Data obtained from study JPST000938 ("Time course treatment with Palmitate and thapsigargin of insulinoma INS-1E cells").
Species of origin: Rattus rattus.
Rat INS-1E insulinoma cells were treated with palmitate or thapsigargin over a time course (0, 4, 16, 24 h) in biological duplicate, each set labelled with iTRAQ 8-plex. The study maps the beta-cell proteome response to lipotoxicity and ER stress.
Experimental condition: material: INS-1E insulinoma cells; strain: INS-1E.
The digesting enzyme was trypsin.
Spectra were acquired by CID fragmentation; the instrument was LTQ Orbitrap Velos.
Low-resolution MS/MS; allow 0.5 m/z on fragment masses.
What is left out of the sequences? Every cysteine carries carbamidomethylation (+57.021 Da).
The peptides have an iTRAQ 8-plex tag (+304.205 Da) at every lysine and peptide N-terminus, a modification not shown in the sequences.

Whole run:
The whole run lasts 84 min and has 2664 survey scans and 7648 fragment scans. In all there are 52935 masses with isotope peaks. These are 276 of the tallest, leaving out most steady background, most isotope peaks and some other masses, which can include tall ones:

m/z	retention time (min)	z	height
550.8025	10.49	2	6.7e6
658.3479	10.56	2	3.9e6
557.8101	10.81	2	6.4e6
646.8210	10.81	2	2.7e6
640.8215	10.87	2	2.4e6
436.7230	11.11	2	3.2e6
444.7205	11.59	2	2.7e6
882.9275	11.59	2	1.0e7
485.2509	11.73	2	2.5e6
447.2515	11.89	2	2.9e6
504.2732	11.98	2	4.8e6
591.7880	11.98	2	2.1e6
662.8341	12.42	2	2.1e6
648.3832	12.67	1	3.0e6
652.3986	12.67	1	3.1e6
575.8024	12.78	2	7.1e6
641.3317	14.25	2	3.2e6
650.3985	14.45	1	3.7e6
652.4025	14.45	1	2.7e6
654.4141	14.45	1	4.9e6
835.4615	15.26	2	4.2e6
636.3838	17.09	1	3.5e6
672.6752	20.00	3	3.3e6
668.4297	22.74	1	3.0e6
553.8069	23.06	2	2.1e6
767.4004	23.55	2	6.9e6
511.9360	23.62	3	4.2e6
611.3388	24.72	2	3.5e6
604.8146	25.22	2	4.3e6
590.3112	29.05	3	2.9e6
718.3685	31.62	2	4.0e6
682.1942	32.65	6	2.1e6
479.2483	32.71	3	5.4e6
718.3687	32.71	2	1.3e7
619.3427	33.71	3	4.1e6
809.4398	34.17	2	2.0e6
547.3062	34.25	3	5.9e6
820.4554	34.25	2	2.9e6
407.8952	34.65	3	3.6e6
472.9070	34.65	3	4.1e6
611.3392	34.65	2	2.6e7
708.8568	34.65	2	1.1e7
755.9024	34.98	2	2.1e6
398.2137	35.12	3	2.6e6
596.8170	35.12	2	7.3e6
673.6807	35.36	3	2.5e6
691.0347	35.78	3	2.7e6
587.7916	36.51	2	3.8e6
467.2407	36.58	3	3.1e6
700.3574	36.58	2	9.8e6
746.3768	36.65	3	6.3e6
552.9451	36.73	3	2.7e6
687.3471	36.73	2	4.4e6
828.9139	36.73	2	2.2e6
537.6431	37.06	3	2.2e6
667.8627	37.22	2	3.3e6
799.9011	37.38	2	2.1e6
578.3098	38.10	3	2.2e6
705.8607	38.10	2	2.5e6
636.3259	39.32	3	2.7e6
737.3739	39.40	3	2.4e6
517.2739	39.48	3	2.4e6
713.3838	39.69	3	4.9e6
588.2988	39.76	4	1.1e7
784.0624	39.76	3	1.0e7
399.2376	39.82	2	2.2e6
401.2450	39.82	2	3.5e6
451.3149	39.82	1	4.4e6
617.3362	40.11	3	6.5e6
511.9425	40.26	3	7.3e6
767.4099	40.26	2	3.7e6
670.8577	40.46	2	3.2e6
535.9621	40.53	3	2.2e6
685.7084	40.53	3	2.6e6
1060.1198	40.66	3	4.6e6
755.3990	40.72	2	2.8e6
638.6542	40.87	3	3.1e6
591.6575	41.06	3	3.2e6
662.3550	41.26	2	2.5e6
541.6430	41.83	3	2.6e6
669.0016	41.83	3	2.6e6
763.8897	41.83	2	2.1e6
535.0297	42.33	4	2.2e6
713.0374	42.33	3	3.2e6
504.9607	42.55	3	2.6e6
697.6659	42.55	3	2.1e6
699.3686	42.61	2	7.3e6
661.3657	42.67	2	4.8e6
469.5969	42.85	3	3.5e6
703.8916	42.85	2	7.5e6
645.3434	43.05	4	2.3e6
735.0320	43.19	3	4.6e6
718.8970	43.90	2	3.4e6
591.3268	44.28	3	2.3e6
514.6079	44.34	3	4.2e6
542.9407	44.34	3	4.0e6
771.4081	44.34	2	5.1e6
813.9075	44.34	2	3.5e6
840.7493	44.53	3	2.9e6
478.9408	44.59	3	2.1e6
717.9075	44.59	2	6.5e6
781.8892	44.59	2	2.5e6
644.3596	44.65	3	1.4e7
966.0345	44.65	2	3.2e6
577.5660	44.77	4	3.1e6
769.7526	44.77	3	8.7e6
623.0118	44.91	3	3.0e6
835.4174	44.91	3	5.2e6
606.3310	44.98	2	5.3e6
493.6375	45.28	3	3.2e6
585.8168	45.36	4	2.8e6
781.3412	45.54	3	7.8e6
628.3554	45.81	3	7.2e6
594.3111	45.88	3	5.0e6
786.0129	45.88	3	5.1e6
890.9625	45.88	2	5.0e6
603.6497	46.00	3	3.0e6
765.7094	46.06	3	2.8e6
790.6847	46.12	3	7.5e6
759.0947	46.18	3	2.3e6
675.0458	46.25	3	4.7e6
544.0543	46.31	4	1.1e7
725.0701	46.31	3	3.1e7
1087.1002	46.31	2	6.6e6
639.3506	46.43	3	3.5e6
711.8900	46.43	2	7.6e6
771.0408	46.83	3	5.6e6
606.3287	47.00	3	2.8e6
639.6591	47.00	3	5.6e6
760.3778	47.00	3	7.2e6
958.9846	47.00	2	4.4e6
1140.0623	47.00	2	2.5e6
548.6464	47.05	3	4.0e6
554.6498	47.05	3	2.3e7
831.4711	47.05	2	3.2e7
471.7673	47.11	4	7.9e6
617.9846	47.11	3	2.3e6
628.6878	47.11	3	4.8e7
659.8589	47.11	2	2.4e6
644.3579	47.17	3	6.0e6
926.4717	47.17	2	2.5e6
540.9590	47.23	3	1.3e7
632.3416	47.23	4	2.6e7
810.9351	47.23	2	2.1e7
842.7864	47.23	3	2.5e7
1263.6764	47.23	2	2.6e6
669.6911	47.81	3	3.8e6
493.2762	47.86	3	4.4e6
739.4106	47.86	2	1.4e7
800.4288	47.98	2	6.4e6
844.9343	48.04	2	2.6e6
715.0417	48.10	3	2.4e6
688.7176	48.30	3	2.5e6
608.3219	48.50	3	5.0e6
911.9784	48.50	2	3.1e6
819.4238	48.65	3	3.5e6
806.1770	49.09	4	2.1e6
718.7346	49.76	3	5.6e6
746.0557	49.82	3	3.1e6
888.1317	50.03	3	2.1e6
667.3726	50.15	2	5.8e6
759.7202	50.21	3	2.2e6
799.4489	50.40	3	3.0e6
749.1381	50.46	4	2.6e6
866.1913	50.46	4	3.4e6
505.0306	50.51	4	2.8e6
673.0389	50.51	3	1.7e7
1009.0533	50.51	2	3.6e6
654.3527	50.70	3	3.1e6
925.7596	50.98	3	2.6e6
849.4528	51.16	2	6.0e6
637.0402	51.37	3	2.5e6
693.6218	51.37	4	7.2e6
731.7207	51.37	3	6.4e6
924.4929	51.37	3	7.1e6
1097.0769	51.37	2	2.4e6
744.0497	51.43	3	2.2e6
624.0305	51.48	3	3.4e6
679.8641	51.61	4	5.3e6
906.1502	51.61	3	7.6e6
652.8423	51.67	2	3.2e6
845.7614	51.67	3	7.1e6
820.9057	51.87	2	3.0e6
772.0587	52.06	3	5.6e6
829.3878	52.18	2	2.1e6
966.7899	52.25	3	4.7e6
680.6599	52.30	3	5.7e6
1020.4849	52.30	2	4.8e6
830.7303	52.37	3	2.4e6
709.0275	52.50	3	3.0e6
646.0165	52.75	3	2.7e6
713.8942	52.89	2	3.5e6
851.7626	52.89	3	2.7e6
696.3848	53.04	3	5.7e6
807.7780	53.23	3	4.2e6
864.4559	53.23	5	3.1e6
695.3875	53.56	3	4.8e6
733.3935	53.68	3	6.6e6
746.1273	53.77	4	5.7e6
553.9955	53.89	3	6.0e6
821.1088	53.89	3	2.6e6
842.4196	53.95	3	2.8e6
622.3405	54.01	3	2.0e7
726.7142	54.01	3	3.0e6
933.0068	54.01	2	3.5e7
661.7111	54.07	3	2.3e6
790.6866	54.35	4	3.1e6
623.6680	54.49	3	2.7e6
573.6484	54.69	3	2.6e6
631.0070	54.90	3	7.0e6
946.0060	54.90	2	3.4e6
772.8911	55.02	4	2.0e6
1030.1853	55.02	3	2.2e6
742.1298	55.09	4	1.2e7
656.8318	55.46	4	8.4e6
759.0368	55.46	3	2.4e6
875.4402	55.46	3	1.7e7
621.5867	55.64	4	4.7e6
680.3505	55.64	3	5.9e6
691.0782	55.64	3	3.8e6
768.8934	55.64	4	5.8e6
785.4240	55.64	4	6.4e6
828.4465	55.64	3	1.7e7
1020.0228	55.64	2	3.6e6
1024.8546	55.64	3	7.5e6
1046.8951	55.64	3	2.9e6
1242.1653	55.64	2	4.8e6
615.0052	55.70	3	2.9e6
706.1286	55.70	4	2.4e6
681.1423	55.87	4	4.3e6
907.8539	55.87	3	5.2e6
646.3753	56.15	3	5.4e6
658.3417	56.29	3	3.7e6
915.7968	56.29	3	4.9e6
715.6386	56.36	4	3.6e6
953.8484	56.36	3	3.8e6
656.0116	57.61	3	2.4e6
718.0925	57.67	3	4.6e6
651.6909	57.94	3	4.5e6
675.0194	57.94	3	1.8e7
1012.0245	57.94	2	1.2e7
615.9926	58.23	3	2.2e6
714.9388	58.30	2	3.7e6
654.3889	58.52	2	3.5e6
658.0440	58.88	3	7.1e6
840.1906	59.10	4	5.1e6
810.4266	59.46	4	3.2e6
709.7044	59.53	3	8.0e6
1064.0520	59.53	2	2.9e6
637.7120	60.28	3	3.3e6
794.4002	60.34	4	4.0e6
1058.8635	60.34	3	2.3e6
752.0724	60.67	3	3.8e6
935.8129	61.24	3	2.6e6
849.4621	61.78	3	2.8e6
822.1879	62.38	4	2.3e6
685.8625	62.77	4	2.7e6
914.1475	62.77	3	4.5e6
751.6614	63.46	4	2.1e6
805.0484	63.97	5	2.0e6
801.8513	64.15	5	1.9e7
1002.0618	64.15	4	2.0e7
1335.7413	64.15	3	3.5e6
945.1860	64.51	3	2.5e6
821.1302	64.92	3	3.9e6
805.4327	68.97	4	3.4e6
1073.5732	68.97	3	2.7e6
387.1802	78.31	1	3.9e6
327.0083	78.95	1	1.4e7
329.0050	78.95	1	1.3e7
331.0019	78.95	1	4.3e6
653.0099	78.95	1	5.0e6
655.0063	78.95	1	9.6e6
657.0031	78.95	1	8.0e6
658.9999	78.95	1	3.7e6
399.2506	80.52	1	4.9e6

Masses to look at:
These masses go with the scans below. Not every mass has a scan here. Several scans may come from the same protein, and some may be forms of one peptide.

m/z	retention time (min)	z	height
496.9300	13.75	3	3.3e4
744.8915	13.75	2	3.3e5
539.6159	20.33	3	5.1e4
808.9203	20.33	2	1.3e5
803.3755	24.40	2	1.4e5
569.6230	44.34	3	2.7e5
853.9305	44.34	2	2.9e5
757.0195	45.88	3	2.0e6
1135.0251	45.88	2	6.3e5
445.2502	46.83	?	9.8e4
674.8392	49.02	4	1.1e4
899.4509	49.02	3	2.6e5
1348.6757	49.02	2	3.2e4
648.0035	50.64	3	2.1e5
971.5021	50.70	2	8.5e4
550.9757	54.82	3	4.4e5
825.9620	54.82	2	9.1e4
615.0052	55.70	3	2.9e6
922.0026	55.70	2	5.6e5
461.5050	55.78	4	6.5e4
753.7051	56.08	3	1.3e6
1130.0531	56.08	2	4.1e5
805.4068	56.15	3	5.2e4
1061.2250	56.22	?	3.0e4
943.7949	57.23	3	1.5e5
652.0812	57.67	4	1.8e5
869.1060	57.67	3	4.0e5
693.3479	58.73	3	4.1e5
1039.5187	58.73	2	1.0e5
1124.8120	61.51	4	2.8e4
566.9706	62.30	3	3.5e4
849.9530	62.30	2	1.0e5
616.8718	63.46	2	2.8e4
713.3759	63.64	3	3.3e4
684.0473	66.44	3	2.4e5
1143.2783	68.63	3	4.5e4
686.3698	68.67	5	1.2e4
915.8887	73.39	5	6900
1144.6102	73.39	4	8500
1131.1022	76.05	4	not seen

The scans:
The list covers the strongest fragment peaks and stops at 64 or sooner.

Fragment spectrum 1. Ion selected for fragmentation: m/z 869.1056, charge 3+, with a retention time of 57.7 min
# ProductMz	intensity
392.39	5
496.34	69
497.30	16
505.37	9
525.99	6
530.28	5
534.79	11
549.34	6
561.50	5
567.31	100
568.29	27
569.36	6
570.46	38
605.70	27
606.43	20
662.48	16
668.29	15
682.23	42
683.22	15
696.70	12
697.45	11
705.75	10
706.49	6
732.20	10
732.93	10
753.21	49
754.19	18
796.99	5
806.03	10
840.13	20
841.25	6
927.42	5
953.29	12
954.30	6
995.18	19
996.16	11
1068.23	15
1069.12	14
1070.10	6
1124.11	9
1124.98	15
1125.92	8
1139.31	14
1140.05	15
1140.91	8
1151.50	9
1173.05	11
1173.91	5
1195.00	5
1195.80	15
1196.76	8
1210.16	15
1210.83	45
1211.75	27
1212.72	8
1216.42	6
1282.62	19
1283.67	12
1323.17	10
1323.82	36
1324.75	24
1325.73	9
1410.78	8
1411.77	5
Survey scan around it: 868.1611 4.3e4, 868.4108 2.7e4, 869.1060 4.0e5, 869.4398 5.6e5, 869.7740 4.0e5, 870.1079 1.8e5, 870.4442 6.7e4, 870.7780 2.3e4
Candidates, best first:
  SLYGDLDAALSAEELADAPHSR (0.99)
Peak assignments: 392.39 is b1, 496.34 is y4, 497.30 is y4+i, 505.37 is b2, 549.34 is y5-H2O, 567.31 is y5, 568.29 is y5+i, 570.46 is b8²⁺, 668.29 is b3, 682.23 is y6, 683.22 is y6+i, 705.75 is b11²⁺, 753.21 is y7, 754.19 is y7+i, 796.99 is b13-H2O²⁺, 806.03 is b13²⁺, 1173.05 is b20²⁺, 1210.83 is b9, 1211.75 is b9+i, 1216.42 is b21²⁺, 1282.62 is y12, 1283.67 is y12+i, 1323.82 is b10, 1324.75 is b10+i, 1410.78 is b11, 1411.77 is b11+i

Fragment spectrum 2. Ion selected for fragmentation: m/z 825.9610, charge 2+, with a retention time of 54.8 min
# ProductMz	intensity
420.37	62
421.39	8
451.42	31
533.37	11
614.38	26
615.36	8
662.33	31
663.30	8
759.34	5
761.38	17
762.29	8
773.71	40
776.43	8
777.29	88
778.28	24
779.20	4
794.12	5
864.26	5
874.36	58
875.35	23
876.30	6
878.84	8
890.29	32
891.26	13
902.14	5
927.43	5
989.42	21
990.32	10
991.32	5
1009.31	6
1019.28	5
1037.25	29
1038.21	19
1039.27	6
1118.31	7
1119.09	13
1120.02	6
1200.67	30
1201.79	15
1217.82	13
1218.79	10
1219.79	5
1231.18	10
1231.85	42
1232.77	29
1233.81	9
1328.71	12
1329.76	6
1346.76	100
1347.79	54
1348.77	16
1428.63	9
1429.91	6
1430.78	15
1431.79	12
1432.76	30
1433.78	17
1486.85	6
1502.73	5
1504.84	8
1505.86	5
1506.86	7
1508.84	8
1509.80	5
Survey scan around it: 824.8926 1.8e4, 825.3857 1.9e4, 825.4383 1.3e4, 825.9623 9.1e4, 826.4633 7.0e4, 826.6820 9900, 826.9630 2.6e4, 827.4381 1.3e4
Candidates, best first:
  DLEDLFYK (0.99)
Peak assignments: 420.37 is b1, 421.39 is b1+i, 451.42 is y1, 533.37 is b2, 614.38 is y2, 615.36 is y2+i, 662.33 is b3, 663.30 is b3+i, 759.34 is b4-H2O, 761.38 is y3, 762.29 is y3+i, 777.29 is b4, 778.28 is b4+i, 874.36 is y4, 875.35 is y4+i, 890.29 is b5, 891.26 is b5+i, 989.42 is y5, 990.32 is y5+i, 1200.67 is b7, 1201.79 is b7+i, 1231.85 is y7, 1232.77 is y7+i

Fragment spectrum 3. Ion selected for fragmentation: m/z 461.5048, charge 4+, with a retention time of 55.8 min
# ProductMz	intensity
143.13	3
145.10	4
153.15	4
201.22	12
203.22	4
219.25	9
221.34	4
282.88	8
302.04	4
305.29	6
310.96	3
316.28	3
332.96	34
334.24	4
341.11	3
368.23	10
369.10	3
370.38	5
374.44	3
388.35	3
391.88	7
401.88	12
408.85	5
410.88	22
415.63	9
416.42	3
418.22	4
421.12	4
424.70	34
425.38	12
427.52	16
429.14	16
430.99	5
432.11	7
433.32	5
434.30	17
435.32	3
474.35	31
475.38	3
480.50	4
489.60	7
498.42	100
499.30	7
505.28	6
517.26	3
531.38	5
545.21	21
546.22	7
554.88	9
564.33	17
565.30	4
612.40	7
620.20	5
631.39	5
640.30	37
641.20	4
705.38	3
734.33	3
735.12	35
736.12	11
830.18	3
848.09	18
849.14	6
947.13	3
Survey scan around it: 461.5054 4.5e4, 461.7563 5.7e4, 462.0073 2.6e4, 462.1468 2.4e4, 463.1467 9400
Candidates, best first:
  EADDIVNW[+31.9898]LK (0.90)
Peak assignments: 368.23 is b4²⁺, 415.63 is b5-H2O²⁺, 424.70 is b5²⁺, 434.30 is b1 or y1-NH3, 474.35 is b6²⁺, 498.42 is y5²⁺, 505.28 is b2, 554.88 is y6²⁺, 564.33 is y2, 565.30 is y2+i, 612.40 is y7²⁺, 620.20 is b3, 640.30 is b8²⁺, 705.38 is y9²⁺, 735.12 is b4, 736.12 is b4+i, 848.09 is b5, 849.14 is b5+i

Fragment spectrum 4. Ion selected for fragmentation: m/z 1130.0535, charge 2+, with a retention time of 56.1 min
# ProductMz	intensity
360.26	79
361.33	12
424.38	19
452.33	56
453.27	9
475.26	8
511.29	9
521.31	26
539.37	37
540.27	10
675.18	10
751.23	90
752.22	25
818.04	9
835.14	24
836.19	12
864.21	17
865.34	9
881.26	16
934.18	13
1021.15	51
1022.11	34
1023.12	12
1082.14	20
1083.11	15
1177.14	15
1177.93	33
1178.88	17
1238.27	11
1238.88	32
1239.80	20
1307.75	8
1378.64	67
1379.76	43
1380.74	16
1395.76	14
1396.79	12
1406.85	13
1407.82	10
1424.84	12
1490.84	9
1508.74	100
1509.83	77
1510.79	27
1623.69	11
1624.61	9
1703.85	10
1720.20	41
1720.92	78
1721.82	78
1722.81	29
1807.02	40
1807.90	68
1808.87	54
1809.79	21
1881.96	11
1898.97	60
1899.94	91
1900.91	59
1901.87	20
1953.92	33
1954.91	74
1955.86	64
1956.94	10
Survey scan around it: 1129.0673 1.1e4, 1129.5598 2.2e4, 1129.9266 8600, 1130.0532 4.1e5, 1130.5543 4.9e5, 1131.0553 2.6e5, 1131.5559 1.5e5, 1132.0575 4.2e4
Candidates, best first:
  FSPDLW[+31.9898]GVSVCTVDGQR (0.90)
Peak assignments: 360.26 is y3, 361.33 is y3+i, 424.38 is a1, 452.33 is b1, 453.27 is b1+i, 475.26 is y4, 511.29 is a2 or y9²⁺, 521.31 is b2-H2O, 539.37 is b2, 540.27 is b2+i, 1307.75 is b9-H2O, 1378.64 is y12-NH3, 1379.76 is y12-NH3+i, 1395.76 is y12, 1396.79 is y12+i, 1406.85 is b10-H2O, 1407.82 is b10-H2O+i, 1424.84 is b10, 1490.84 is y13-H2O, 1508.74 is y13, 1509.83 is y13+i, 1623.69 is y14, 1624.61 is y14+i, 1703.85 is y15-NH3, 1720.92 is y15, 1721.82 is y15+i, 1807.90 is y16, 1808.87 is y16+i, 1881.96 is b14-H2O, 1899.94 is b14, 1900.91 is b14+i

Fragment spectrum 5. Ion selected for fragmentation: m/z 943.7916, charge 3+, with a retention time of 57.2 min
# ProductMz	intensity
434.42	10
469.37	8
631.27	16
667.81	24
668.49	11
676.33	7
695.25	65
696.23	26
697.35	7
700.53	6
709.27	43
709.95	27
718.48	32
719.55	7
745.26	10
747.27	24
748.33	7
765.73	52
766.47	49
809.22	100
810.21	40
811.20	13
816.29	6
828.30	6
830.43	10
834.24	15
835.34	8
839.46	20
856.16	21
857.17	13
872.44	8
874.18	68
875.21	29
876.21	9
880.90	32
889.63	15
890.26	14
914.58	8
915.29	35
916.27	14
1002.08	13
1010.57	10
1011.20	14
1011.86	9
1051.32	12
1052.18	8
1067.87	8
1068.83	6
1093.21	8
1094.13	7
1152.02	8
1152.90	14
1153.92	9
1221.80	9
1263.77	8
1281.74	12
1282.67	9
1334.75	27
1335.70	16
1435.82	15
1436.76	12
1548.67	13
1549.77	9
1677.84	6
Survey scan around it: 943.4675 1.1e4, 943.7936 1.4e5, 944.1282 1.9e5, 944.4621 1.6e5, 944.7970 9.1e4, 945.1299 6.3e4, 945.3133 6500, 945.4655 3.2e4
Candidates, best first:
  ENQASVCQLTLETLENPEFM[+15.9949]R (0.99)
Peak assignments: 434.42 is b1, 667.81 is b9²⁺, 676.33 is b3, 695.25 is y5, 696.23 is y5+i, 709.27 is b10-H2O²⁺, 718.48 is b10²⁺, 747.27 is b4, 765.73 is b11-H2O²⁺, 809.22 is y6, 810.21 is y6+i, 816.29 is b5-H2O, 830.43 is b12-H2O²⁺, 834.24 is b5, 835.34 is b5+i, 839.46 is b12²⁺, 880.90 is b13-H2O²⁺, 890.26 is b13²⁺, 915.29 is b6-H2O, 916.27 is b6-H2O+i, 1002.08 is b15-H2O²⁺, 1011.20 is b15²⁺, 1051.32 is y8, 1052.18 is y8+i, 1067.87 is b16²⁺, 1281.74 is y10, 1282.67 is y10+i, 1334.75 is b9, 1335.70 is b9+i, 1435.82 is b10, 1436.76 is b10+i, 1548.67 is b11, 1549.77 is b11+i, 1677.84 is b12

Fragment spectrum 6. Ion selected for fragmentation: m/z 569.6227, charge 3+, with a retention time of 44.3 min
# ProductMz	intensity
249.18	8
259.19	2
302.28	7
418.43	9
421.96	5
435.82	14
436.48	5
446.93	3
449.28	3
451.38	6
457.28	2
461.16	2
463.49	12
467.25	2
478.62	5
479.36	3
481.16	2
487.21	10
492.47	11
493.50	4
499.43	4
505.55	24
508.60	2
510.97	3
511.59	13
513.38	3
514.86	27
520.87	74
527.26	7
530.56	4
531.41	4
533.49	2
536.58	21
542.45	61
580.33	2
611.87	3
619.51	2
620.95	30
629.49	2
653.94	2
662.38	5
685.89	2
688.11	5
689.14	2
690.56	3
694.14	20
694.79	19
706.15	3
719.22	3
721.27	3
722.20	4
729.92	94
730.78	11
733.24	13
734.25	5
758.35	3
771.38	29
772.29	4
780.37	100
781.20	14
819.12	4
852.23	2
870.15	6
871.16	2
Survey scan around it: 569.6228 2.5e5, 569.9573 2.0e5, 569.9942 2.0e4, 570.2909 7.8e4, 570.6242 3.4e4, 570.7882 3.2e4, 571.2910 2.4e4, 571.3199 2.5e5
Candidates, best first:
  LLSDHIEQM[+15.9949]ATE (0.99)
Peak assignments: 249.18 is y2, 418.43 is b1, 435.82 is b5²⁺, 467.25 is y4, 492.47 is b6²⁺, 513.38 is b2-H2O, 531.41 is b2, 620.95 is b8²⁺, 694.14 is b9²⁺, 729.92 is b10²⁺, 733.24 is b4, 734.25 is b4+i, 771.38 is b11-H2O²⁺, 780.37 is b11²⁺

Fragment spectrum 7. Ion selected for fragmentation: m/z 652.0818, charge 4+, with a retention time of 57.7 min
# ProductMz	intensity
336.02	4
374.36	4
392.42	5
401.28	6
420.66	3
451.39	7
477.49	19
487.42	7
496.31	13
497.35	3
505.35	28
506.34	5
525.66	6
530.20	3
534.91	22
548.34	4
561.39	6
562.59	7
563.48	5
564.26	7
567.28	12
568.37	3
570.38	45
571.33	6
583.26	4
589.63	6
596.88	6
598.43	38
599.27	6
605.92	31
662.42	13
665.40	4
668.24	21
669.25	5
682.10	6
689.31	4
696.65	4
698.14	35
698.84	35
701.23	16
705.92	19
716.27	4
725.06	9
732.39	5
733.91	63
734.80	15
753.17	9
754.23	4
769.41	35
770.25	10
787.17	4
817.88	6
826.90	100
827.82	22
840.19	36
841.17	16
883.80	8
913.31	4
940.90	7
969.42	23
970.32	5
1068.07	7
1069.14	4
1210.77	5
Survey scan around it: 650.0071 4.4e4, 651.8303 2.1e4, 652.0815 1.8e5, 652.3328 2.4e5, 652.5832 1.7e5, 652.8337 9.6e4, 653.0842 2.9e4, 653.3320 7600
Same neutral mass as scan 1, in a different charge state and at about the same time. The peaks in common include that scan's b2, b3, b8²⁺, b11²⁺, y4, y5, y6 and y7.
Candidates, best first:
  SLYGDLDAALSAEELADAPHSR (0.99)
Peak assignments: 496.31 is y4, 497.35 is y4+i, 505.35 is b2, 506.34 is b2+i, 534.91 is b7²⁺, 567.28 is y5, 568.37 is y5+i, 570.38 is b8²⁺, 598.43 is y11²⁺, 605.92 is b9²⁺, 662.42 is b10²⁺, 668.24 is b3, 669.25 is b3+i, 682.10 is y6, 698.84 is y13²⁺, 701.23 is y20³⁺, 705.92 is b11²⁺, 733.91 is y14²⁺, 753.17 is y7, 754.23 is y7+i, 769.41 is y15²⁺, 826.90 is y16²⁺, 840.19 is b5, 841.17 is b5+i, 940.90 is y18²⁺, 969.42 is y19²⁺

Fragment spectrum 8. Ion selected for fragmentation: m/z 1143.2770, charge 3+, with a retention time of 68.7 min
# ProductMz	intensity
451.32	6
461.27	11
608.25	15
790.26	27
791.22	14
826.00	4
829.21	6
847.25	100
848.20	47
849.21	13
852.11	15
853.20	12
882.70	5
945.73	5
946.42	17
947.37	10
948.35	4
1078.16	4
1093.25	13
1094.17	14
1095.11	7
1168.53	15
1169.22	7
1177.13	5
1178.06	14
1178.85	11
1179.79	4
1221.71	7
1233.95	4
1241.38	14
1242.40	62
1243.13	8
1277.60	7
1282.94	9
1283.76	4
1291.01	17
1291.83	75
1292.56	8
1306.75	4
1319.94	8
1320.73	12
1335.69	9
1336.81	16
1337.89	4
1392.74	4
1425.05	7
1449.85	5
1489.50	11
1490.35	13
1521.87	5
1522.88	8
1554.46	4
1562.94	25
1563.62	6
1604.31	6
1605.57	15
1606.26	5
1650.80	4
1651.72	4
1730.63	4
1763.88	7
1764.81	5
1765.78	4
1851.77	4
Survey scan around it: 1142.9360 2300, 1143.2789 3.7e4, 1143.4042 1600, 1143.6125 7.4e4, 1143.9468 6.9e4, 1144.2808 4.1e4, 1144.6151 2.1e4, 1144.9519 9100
Candidates, best first:
  GVFPFPEVSQEELSEINQFVGPLEK (0.99)
Peak assignments: 451.32 is y1, 461.27 is b2, 608.25 is b3, 790.26 is y4, 791.22 is y4+i, 826.00 is b12²⁺, 829.21 is y5-H2O, 847.25 is y5, 848.20 is y5+i, 852.11 is b5, 946.42 is y6, 947.37 is y6+i, 1093.25 is y7, 1168.53 is b18²⁺, 1221.71 is y8, 1241.38 is b19²⁺, 1291.01 is b20²⁺, 1319.94 is b21²⁺, 1335.69 is y9, 1392.74 is b10, 1489.50 is b24²⁺, 1650.80 is b12, 1651.72 is b12+i, 1763.88 is b13, 1764.81 is b13+i

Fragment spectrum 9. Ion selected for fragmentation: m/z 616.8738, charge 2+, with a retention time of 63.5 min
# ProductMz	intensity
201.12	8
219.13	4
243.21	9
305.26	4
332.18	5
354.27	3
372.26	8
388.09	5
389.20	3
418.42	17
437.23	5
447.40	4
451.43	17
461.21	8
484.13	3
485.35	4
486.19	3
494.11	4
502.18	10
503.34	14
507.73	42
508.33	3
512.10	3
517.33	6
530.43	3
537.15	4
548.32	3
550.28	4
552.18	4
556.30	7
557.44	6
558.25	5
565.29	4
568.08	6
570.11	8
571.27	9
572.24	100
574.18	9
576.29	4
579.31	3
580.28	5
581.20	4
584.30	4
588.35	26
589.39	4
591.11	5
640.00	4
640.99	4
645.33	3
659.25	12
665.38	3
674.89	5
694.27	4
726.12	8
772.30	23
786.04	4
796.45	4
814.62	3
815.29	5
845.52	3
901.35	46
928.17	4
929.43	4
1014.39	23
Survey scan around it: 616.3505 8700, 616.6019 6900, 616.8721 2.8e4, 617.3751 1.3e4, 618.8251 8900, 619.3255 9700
Candidates, best first:
  LGLALELEA (0.99)
Peak assignments: 219.13 is y2, 332.18 is y3, 418.42 is b1, 461.21 is y4, 570.11 is b3-H2O, 571.27 is b3-NH3, 574.18 is y5, 588.35 is b3, 589.39 is b3+i, 645.33 is y6, 659.25 is b4, 772.30 is b5, 815.29 is y8, 901.35 is b6, 1014.39 is b7

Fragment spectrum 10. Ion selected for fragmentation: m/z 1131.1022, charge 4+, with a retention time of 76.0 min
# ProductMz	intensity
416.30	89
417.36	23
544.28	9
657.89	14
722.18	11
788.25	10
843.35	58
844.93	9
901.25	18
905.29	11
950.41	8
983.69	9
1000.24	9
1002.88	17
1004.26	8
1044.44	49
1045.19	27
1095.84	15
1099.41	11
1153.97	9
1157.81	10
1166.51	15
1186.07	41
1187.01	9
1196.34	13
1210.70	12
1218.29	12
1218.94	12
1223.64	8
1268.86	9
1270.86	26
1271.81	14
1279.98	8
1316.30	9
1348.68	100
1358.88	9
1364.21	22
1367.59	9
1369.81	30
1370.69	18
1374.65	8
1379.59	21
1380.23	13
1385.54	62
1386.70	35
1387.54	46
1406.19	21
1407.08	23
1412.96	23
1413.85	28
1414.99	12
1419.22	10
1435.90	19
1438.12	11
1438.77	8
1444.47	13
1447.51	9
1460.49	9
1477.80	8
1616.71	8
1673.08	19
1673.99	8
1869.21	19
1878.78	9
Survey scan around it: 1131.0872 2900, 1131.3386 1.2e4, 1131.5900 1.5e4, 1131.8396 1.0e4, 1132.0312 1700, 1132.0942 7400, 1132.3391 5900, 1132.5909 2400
Candidates, best first: no confident match

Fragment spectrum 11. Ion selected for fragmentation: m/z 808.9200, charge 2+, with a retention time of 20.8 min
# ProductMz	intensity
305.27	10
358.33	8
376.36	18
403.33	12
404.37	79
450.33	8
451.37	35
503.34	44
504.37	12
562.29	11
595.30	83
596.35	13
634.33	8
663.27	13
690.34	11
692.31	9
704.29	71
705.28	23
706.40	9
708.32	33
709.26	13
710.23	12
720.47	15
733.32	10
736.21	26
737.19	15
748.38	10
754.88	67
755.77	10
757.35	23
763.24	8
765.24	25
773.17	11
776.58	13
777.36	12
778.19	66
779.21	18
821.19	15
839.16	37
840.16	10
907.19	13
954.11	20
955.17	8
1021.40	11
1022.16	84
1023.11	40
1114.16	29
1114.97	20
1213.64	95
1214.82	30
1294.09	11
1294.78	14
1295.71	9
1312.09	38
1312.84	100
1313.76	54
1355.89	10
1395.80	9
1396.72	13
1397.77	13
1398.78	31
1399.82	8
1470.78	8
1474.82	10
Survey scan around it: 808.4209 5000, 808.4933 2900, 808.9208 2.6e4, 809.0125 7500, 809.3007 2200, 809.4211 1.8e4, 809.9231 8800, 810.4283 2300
Candidates, best first:
  VVCDEN[+0.9840]GSK (0.98)
Peak assignments: 376.36 is a1, 404.37 is b1, 451.37 is y1, 503.34 is b2, 504.37 is b2+i, 595.30 is y3, 596.35 is y3+i, 663.27 is b3, 692.31 is y4-H2O, 778.19 is b4, 779.21 is b4+i, 839.16 is y5, 840.16 is y5+i, 907.19 is b5, 1022.16 is b6, 1023.11 is b6+i, 1213.64 is y8, 1214.82 is y8+i

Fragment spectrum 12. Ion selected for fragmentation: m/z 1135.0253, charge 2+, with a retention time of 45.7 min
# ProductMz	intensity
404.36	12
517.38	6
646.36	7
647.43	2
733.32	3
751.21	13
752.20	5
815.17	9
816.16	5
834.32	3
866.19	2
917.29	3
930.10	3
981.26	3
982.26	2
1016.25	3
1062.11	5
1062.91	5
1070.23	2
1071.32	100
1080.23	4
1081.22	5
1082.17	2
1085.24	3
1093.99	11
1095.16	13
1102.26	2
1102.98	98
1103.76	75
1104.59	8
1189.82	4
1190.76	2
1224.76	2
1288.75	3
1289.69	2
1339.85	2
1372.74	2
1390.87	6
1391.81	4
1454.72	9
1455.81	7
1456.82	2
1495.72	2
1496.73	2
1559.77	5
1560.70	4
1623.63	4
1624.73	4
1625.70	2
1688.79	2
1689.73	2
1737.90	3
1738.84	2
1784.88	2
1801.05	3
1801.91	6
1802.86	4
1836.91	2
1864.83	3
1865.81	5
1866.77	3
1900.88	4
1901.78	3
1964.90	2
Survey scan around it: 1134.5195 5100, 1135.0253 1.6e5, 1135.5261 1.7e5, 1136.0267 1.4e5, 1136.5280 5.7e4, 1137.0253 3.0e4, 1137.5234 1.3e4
Candidates, best first:
  VLESTM[+15.9949]VCVDNSEYM[+15.9949]R (0.90)
Peak assignments: 404.36 is b1, 517.38 is b2, 646.36 is b3, 647.43 is b3+i, 733.32 is b4, 815.17 is y6, 816.16 is y6+i, 834.32 is b5, 1339.85 is b9, 1454.72 is b10, 1455.81 is b10+i, 1623.63 is y13, 1624.73 is y13+i, 1784.88 is b13, 1865.81 is y15, 1866.77 is y15+i

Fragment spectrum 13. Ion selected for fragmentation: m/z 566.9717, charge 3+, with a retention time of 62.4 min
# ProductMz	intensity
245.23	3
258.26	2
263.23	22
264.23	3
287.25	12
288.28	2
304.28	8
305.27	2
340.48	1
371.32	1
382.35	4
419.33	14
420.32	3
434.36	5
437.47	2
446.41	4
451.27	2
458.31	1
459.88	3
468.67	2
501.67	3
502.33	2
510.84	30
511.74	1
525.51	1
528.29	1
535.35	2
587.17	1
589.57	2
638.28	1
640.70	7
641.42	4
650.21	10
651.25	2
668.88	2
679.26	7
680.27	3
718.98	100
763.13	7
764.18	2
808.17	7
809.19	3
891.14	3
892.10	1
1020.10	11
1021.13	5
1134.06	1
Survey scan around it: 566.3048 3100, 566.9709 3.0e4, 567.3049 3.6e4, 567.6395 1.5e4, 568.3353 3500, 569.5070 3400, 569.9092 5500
Candidates, best first:
  ETDLQELFRPF (0.99)
Peak assignments: 263.23 is y2, 419.33 is y3, 420.32 is y3+i, 434.36 is b1, 446.41 is b5²⁺, 501.67 is b6-H2O²⁺, 510.84 is b6²⁺, 640.70 is b8²⁺, 650.21 is b3, 651.25 is b3+i, 679.26 is y5, 680.27 is y5+i, 718.98 is b9²⁺, 763.13 is b4, 764.18 is b4+i, 808.17 is y6, 809.19 is y6+i, 1020.10 is b6, 1021.13 is b6+i

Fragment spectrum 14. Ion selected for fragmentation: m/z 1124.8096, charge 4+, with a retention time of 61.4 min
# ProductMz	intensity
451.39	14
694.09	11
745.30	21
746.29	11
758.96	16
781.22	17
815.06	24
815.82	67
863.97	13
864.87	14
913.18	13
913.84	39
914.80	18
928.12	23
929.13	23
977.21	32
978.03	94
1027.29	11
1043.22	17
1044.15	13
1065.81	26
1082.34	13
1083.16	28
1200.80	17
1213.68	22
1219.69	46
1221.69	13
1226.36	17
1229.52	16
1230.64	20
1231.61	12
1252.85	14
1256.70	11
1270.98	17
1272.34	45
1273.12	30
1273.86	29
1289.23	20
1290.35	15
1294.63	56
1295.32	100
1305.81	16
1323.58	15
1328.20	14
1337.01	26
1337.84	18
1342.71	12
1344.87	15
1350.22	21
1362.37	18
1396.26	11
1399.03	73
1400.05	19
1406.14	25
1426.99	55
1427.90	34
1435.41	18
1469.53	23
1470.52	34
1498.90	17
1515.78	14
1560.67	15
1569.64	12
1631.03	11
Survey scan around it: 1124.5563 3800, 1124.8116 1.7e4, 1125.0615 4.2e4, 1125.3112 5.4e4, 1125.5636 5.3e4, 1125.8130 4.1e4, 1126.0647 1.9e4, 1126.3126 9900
Candidates, best first:
  QLETVRELLENPVQPINDM[+15.9949]SYFGCLDSVM[+15.9949]ENSK (0.99)
Peak assignments: 451.39 is y1, 694.09 is b9²⁺, 781.22 is y4, 815.82 is b11²⁺, 863.97 is b12²⁺, 913.84 is b13²⁺, 978.03 is b14²⁺, 1229.52 is y8, 1256.70 is b8-NH3, 1270.98 is b19²⁺, 1272.34 is y19²⁺, 1273.86 is b8, 1342.71 is y9, 1469.53 is b22²⁺, 1498.90 is b10-NH3, 1515.78 is b10

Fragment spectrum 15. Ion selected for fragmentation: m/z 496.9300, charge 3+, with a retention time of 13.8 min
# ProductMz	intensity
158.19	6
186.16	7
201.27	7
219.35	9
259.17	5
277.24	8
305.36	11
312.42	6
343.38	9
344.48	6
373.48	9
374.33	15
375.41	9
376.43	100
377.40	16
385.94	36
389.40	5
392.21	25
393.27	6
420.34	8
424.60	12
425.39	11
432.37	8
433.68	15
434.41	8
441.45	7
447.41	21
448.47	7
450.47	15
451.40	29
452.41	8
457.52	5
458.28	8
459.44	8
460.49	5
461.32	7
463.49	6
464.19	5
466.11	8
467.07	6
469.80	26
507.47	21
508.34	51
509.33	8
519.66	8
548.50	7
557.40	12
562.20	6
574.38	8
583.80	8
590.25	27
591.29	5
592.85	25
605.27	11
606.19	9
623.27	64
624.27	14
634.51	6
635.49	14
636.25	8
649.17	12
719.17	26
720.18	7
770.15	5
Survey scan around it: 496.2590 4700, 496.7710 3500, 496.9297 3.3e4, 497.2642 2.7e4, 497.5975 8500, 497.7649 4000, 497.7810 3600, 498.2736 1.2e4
Candidates, best first:
  AVDEM[+15.9949]N[+0.9840]GK (0.99)
Peak assignments: 376.43 is b1, 377.40 is b1+i, 385.94 is y4²⁺, 433.68 is b5²⁺, 447.41 is a2, 450.47 is y5²⁺, 451.40 is y1, 452.41 is y1+i, 508.34 is y2, 509.33 is y2+i, 519.66 is b7²⁺, 557.40 is y7²⁺, 590.25 is b3, 591.29 is b3+i, 605.27 is y3-H2O, 623.27 is y3, 624.27 is y3+i, 719.17 is b4, 720.18 is b4+i

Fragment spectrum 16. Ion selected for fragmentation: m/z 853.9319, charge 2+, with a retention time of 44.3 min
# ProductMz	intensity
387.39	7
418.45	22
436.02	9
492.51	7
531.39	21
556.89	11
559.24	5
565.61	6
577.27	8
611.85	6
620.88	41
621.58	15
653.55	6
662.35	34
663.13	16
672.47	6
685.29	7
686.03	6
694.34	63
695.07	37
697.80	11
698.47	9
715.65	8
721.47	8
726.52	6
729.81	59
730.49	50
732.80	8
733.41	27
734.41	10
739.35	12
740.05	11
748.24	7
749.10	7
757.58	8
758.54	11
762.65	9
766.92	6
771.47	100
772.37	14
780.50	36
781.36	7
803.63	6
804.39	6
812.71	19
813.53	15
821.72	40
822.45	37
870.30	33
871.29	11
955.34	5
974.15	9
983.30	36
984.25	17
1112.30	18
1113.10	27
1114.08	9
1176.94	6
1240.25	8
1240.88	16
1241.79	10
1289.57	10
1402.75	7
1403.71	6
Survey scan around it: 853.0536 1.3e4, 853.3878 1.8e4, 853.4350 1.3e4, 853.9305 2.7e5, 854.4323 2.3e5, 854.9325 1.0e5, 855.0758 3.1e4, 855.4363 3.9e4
Same neutral mass as scan 6, in a different charge state and at about the same time. The peaks in common include that scan's b1, b2, b4, b8²⁺, b9²⁺, b10²⁺ and b11²⁺.
Candidates, best first:
  LLSDHIEQM[+15.9949]ATE (0.99)
Peak assignments: 418.45 is b1, 531.39 is b2, 556.89 is b7²⁺, 577.27 is y5-H2O, 620.88 is b8²⁺, 694.34 is b9²⁺, 729.81 is b10²⁺, 733.41 is b4, 734.41 is b4+i, 780.50 is b11²⁺, 870.30 is b5, 871.29 is b5+i, 1240.88 is b8, 1241.79 is b8+i, 1289.57 is y11

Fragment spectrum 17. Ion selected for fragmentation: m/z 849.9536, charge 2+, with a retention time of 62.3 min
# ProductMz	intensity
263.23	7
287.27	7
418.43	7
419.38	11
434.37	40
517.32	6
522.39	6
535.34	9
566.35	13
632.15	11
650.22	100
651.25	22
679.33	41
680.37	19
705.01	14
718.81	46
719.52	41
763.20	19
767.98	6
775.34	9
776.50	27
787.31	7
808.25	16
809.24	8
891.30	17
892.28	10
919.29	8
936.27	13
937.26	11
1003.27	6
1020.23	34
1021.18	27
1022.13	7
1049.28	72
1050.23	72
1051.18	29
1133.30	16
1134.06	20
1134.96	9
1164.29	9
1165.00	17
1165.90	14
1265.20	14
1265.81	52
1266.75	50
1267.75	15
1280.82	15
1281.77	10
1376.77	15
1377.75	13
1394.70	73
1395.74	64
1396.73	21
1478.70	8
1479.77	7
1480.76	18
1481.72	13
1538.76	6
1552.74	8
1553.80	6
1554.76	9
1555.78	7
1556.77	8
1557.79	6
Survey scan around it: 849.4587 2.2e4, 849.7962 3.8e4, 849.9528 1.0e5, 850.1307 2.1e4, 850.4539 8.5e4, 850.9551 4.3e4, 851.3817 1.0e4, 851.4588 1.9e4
The same neutral mass as scan 13, at another charge and at about the same time. The peaks in common include that scan's b1, b3, b4, b6, b9²⁺, y2, y5 and y6.
Candidates, best first:
  ETDLQELFRPF (0.99)
Peak assignments: 263.23 is y2, 434.37 is b1, 517.32 is b2-H2O, 535.34 is b2, 566.35 is y4, 632.15 is b3-H2O, 650.22 is b3, 651.25 is b3+i, 679.33 is y5, 680.37 is y5+i, 718.81 is b9²⁺, 763.20 is b4, 808.25 is y6, 809.24 is y6+i, 891.30 is b5, 892.28 is b5+i, 919.29 is y7-NH3, 936.27 is y7, 1003.27 is b6-NH3, 1020.23 is b6, 1021.18 is b6+i, 1049.28 is y8, 1133.30 is b7, 1164.29 is y9, 1265.81 is y10, 1266.75 is y10+i

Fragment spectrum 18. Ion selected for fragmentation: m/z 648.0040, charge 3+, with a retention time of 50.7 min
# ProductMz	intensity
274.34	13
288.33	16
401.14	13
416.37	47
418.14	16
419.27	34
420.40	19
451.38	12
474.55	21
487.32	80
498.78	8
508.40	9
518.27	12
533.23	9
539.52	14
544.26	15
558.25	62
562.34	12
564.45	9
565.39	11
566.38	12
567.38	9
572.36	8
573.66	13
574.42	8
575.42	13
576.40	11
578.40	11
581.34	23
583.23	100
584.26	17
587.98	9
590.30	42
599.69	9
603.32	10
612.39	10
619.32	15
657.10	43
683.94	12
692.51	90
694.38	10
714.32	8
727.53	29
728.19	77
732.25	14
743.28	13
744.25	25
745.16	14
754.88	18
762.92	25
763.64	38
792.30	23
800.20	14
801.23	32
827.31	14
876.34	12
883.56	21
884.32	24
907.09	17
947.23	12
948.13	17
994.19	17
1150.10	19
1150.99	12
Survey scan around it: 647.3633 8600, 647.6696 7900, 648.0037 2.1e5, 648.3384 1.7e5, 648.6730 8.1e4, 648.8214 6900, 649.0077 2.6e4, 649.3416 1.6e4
Candidates, best first:
  NPDLGFSDYAAAQLR (0.99)
Peak assignments: 416.37 is y3, 419.27 is b1, 487.32 is y4, 518.27 is b7²⁺, 558.25 is y5, 599.69 is y11²⁺, 657.10 is b9²⁺, 692.51 is b10²⁺, 728.19 is b11²⁺, 744.25 is b4, 745.16 is b4+i, 754.88 is b12-H2O²⁺, 763.64 is b12²⁺, 792.30 is y7, 801.23 is b5, 884.32 is b14²⁺, 994.19 is y9

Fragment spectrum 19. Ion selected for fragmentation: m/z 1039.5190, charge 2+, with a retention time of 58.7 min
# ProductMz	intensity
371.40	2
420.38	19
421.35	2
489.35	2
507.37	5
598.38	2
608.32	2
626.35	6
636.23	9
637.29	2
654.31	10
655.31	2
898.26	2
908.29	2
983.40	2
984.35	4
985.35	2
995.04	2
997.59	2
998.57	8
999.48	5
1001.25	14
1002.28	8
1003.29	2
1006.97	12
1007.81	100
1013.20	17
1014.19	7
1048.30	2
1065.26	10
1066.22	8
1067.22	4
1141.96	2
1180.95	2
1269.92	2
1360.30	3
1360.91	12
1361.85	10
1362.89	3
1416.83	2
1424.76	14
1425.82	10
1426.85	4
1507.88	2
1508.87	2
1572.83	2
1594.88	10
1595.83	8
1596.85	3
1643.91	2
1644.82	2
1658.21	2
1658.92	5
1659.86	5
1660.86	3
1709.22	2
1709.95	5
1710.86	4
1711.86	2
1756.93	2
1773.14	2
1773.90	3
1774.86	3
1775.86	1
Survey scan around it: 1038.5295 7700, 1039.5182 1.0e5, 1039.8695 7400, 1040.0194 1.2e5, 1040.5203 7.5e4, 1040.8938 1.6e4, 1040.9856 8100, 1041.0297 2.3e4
Candidates, best first:
  DSFPFDQQFNILM[+15.9949]R (0.99)
Peak assignments: 420.38 is b1, 421.35 is b1+i, 489.35 is b2-H2O, 507.37 is b2, 626.35 is a3, 636.23 is b3-H2O, 637.29 is b3-H2O+i, 654.31 is b3, 655.31 is b3+i, 898.26 is b5, 1013.20 is b6, 1014.19 is b6+i, 1424.76 is y11, 1425.82 is y11+i, 1643.91 is b11, 1644.82 is b11+i, 1658.92 is y13, 1659.86 is y13+i, 1756.93 is b12

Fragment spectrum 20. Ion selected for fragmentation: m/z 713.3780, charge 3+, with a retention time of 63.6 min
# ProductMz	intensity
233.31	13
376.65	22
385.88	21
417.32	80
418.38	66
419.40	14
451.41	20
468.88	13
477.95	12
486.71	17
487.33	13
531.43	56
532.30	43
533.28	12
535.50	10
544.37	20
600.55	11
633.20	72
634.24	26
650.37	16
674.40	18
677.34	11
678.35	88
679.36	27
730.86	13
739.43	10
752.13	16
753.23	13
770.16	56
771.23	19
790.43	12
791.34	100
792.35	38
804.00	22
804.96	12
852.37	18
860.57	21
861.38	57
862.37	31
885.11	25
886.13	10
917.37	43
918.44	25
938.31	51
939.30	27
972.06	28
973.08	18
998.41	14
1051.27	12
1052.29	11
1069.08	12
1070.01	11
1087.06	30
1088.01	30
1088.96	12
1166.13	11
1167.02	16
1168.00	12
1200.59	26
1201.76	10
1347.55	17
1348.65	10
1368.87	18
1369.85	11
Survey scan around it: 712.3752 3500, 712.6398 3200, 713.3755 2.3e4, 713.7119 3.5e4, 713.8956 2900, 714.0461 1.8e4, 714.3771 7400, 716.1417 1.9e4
Candidates, best first:
  ILFIFIDSDHTDNQR (0.99)
Peak assignments: 385.88 is y6²⁺, 417.32 is y3, 486.71 is y8²⁺, 531.43 is b2, 544.37 is y9²⁺, 600.55 is y10²⁺, 633.20 is y5, 634.24 is y5+i, 650.37 is a3, 674.40 is y11²⁺, 678.35 is b3, 679.36 is b3+i, 730.86 is y12²⁺, 770.16 is y6, 771.23 is y6+i, 791.34 is b4, 792.35 is b4+i, 804.00 is b11²⁺, 861.38 is b12²⁺ or y14²⁺, 885.11 is y7, 886.13 is y7+i, 938.31 is b5, 939.30 is b5+i, 1087.06 is y9, 1200.59 is y10, 1201.76 is y10+i, 1347.55 is y11, 1348.65 is y11+i, 1368.87 is b9, 1369.85 is b9+i

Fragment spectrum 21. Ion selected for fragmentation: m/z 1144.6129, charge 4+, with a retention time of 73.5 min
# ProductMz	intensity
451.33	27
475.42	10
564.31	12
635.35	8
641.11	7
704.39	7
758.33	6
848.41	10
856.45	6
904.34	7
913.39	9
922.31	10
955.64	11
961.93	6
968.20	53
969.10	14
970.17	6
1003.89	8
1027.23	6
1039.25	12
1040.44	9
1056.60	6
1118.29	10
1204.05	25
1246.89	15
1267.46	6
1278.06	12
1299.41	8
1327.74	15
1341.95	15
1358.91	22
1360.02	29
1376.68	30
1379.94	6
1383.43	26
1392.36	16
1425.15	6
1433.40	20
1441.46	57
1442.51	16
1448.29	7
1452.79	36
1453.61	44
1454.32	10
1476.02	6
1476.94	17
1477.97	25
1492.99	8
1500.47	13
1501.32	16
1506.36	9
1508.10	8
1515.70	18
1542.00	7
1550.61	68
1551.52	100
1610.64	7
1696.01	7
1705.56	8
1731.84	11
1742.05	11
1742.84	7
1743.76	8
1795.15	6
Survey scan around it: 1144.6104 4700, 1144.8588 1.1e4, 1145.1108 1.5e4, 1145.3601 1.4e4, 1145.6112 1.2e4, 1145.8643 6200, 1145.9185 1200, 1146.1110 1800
Candidates, best first:
  AVITSLLDQIPEM[+15.9949]FADTRETETVFAPVIQAGM[+15.9949]EALK (0.90)
Peak assignments: 451.33 is y1, 475.42 is b2, 564.31 is y2, 635.35 is y3, 641.11 is y9²⁺, 968.20 is y6, 969.10 is y6+i, 1358.91 is b10, 1379.94 is y10, 1441.46 is b23²⁺, 1476.94 is y11, 1550.61 is b25²⁺, 1696.01 is b28-H2O²⁺, 1731.84 is b13

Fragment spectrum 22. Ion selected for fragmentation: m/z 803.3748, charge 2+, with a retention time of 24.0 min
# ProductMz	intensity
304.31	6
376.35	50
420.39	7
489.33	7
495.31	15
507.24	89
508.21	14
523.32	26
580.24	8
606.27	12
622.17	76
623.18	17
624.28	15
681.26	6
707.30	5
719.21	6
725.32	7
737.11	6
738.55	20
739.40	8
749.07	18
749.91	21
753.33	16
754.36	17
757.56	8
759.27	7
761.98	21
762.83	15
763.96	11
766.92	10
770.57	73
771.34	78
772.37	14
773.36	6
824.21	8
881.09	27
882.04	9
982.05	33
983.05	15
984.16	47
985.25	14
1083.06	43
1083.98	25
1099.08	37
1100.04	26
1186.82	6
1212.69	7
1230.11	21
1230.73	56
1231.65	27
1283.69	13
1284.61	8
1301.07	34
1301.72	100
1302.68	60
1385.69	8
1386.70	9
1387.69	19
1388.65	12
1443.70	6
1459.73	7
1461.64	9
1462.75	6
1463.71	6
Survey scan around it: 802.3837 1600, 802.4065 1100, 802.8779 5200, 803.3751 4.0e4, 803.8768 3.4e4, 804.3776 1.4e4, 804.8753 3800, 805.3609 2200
Candidates, best first: no confident match

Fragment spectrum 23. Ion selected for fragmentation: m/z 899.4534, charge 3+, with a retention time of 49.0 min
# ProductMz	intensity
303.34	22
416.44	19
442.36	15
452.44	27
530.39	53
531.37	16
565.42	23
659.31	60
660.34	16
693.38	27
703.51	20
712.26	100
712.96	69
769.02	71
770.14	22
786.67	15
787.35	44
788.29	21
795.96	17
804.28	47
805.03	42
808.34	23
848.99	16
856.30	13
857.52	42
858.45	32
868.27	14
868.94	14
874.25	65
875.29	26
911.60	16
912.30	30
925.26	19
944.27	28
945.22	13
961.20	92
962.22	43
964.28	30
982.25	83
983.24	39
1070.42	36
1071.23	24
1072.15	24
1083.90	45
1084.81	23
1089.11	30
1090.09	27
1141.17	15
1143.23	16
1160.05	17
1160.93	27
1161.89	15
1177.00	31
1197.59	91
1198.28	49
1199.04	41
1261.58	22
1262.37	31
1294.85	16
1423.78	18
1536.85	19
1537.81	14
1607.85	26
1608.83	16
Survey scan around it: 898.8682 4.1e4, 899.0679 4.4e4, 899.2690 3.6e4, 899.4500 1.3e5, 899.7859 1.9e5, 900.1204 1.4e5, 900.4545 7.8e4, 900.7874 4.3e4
Candidates, best first:
  FLQDSSPSQELAQSSQENLQR (0.99)
Peak assignments: 530.39 is y4, 531.37 is y4+i, 565.42 is b2, 659.31 is y5, 660.34 is y5+i, 712.26 is b10²⁺, 769.02 is b11²⁺, 787.35 is y6, 788.29 is y6+i, 804.28 is b12²⁺, 808.34 is b4, 848.99 is y15-H2O²⁺, 856.30 is y7-H2O, 857.52 is y15²⁺, 868.27 is b13²⁺, 874.25 is y7, 875.29 is y7+i, 912.30 is b14²⁺, 944.27 is y8-NH3, 945.22 is y8-NH3+i, 961.20 is y8, 962.22 is y8+i, 964.28 is b6-H2O, 982.25 is b6, 983.24 is b6+i, 1083.90 is b17²⁺, 1089.11 is y9, 1141.17 is b18²⁺, 1197.59 is b19²⁺, 1261.58 is b20²⁺, 1423.78 is b10, 1536.85 is b11, 1537.81 is b11+i, 1607.85 is b12, 1608.83 is b12+i

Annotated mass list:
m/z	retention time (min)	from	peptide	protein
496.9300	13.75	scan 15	AVDEM[+15.9949]N[+0.9840]GK	Pabpc1
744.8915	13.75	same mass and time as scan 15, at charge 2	AVDEM[+15.9949]N[+0.9840]GK	Pabpc1
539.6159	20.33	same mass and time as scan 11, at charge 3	VVCDEN[+0.9840]GSK	Pabpc1
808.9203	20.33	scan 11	VVCDEN[+0.9840]GSK	Pabpc1
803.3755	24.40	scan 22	unlabelled	-
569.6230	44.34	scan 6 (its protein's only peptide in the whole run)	LLSDHIEQM[+15.9949]ATE	SBF1/SBF2 domain-containing protein (A6IZL7) (rests on one peptide)
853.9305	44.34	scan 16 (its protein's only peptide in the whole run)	LLSDHIEQM[+15.9949]ATE	SBF1/SBF2 domain-containing protein (A6IZL7) (rests on one peptide)
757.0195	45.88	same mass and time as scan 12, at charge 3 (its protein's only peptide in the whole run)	VLESTM[+15.9949]VCVDNSEYM[+15.9949]R	Psmd4 (rests on one peptide)
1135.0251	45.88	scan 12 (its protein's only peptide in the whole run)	VLESTM[+15.9949]VCVDNSEYM[+15.9949]R	Psmd4 (rests on one peptide)
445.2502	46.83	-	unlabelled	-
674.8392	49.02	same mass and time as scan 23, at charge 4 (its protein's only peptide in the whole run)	FLQDSSPSQELAQSSQENLQR	Myo15b (rests on one peptide)
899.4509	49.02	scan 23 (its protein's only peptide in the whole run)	FLQDSSPSQELAQSSQENLQR	Myo15b (rests on one peptide)
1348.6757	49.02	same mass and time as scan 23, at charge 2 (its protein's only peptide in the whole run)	FLQDSSPSQELAQSSQENLQR	Myo15b (rests on one peptide)
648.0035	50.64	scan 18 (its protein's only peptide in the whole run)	NPDLGFSDYAAAQLR	Syf2 (rests on one peptide)
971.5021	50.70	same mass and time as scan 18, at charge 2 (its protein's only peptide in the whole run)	NPDLGFSDYAAAQLR	Syf2 (rests on one peptide)
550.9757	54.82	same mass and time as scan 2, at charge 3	DLEDLFYK	Srsf9
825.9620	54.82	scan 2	DLEDLFYK	Srsf9
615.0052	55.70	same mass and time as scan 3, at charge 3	EADDIVNW[+31.9898]LK	P4hb
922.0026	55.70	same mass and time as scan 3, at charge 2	EADDIVNW[+31.9898]LK	P4hb
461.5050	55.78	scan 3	EADDIVNW[+31.9898]LK	P4hb
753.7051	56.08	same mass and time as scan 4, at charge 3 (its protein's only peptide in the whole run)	FSPDLW[+31.9898]GVSVCTVDGQR	Gls (rests on one peptide)
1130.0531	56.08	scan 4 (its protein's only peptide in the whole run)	FSPDLW[+31.9898]GVSVCTVDGQR	Gls (rests on one peptide)
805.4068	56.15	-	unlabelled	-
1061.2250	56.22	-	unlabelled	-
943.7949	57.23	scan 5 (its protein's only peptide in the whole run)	ENQASVCQLTLETLENPEFM[+15.9949]R	Ankle2 (rests on one peptide)
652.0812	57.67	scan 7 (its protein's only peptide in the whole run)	SLYGDLDAALSAEELADAPHSR	Mtcl2 (rests on one peptide)
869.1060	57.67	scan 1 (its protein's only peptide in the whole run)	SLYGDLDAALSAEELADAPHSR	Mtcl2 (rests on one peptide)
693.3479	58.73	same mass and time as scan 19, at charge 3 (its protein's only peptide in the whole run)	DSFPFDQQFNILM[+15.9949]R	Clasp1 (rests on one peptide)
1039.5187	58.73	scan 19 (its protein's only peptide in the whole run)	DSFPFDQQFNILM[+15.9949]R	Clasp1 (rests on one peptide)
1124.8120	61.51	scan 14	QLETVRELLENPVQPINDM[+15.9949]SYFGCLDSVM[+15.9949]ENSK	Tln1
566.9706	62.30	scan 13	ETDLQELFRPF	Eif3g
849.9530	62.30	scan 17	ETDLQELFRPF	Eif3g
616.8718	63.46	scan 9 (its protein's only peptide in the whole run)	LGLALELEA	Vdac2 (rests on one peptide)
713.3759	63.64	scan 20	ILFIFIDSDHTDNQR	P4hb
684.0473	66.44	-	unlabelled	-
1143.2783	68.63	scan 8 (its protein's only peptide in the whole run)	GVFPFPEVSQEELSEINQFVGPLEK	Acad9 (rests on one peptide)
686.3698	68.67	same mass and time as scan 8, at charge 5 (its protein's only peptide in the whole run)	GVFPFPEVSQEELSEINQFVGPLEK	Acad9 (rests on one peptide)
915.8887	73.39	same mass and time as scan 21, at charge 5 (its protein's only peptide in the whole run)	AVITSLLDQIPEM[+15.9949]FADTRETETVFAPVIQAGM[+15.9949]EALK	Sec24c (rests on one peptide)
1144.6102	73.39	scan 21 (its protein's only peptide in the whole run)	AVITSLLDQIPEM[+15.9949]FADTRETETVFAPVIQAGM[+15.9949]EALK	Sec24c (rests on one peptide)
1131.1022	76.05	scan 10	unlabelled	-

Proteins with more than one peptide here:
- Scans 3 and 20: 2 peptides of Protein disulfide-isomerase (P4hb, P04785, Rattus norvegicus). These scans cover residues 123-132 and 288-302 of its 509 residues.
- Scans 11 and 15: 2 peptides of Polyadenylate-binding protein 1 (Pabpc1, Q9EPH8, Rattus norvegicus). These scans cover residues 130-138 and 247-254 of its 636 residues.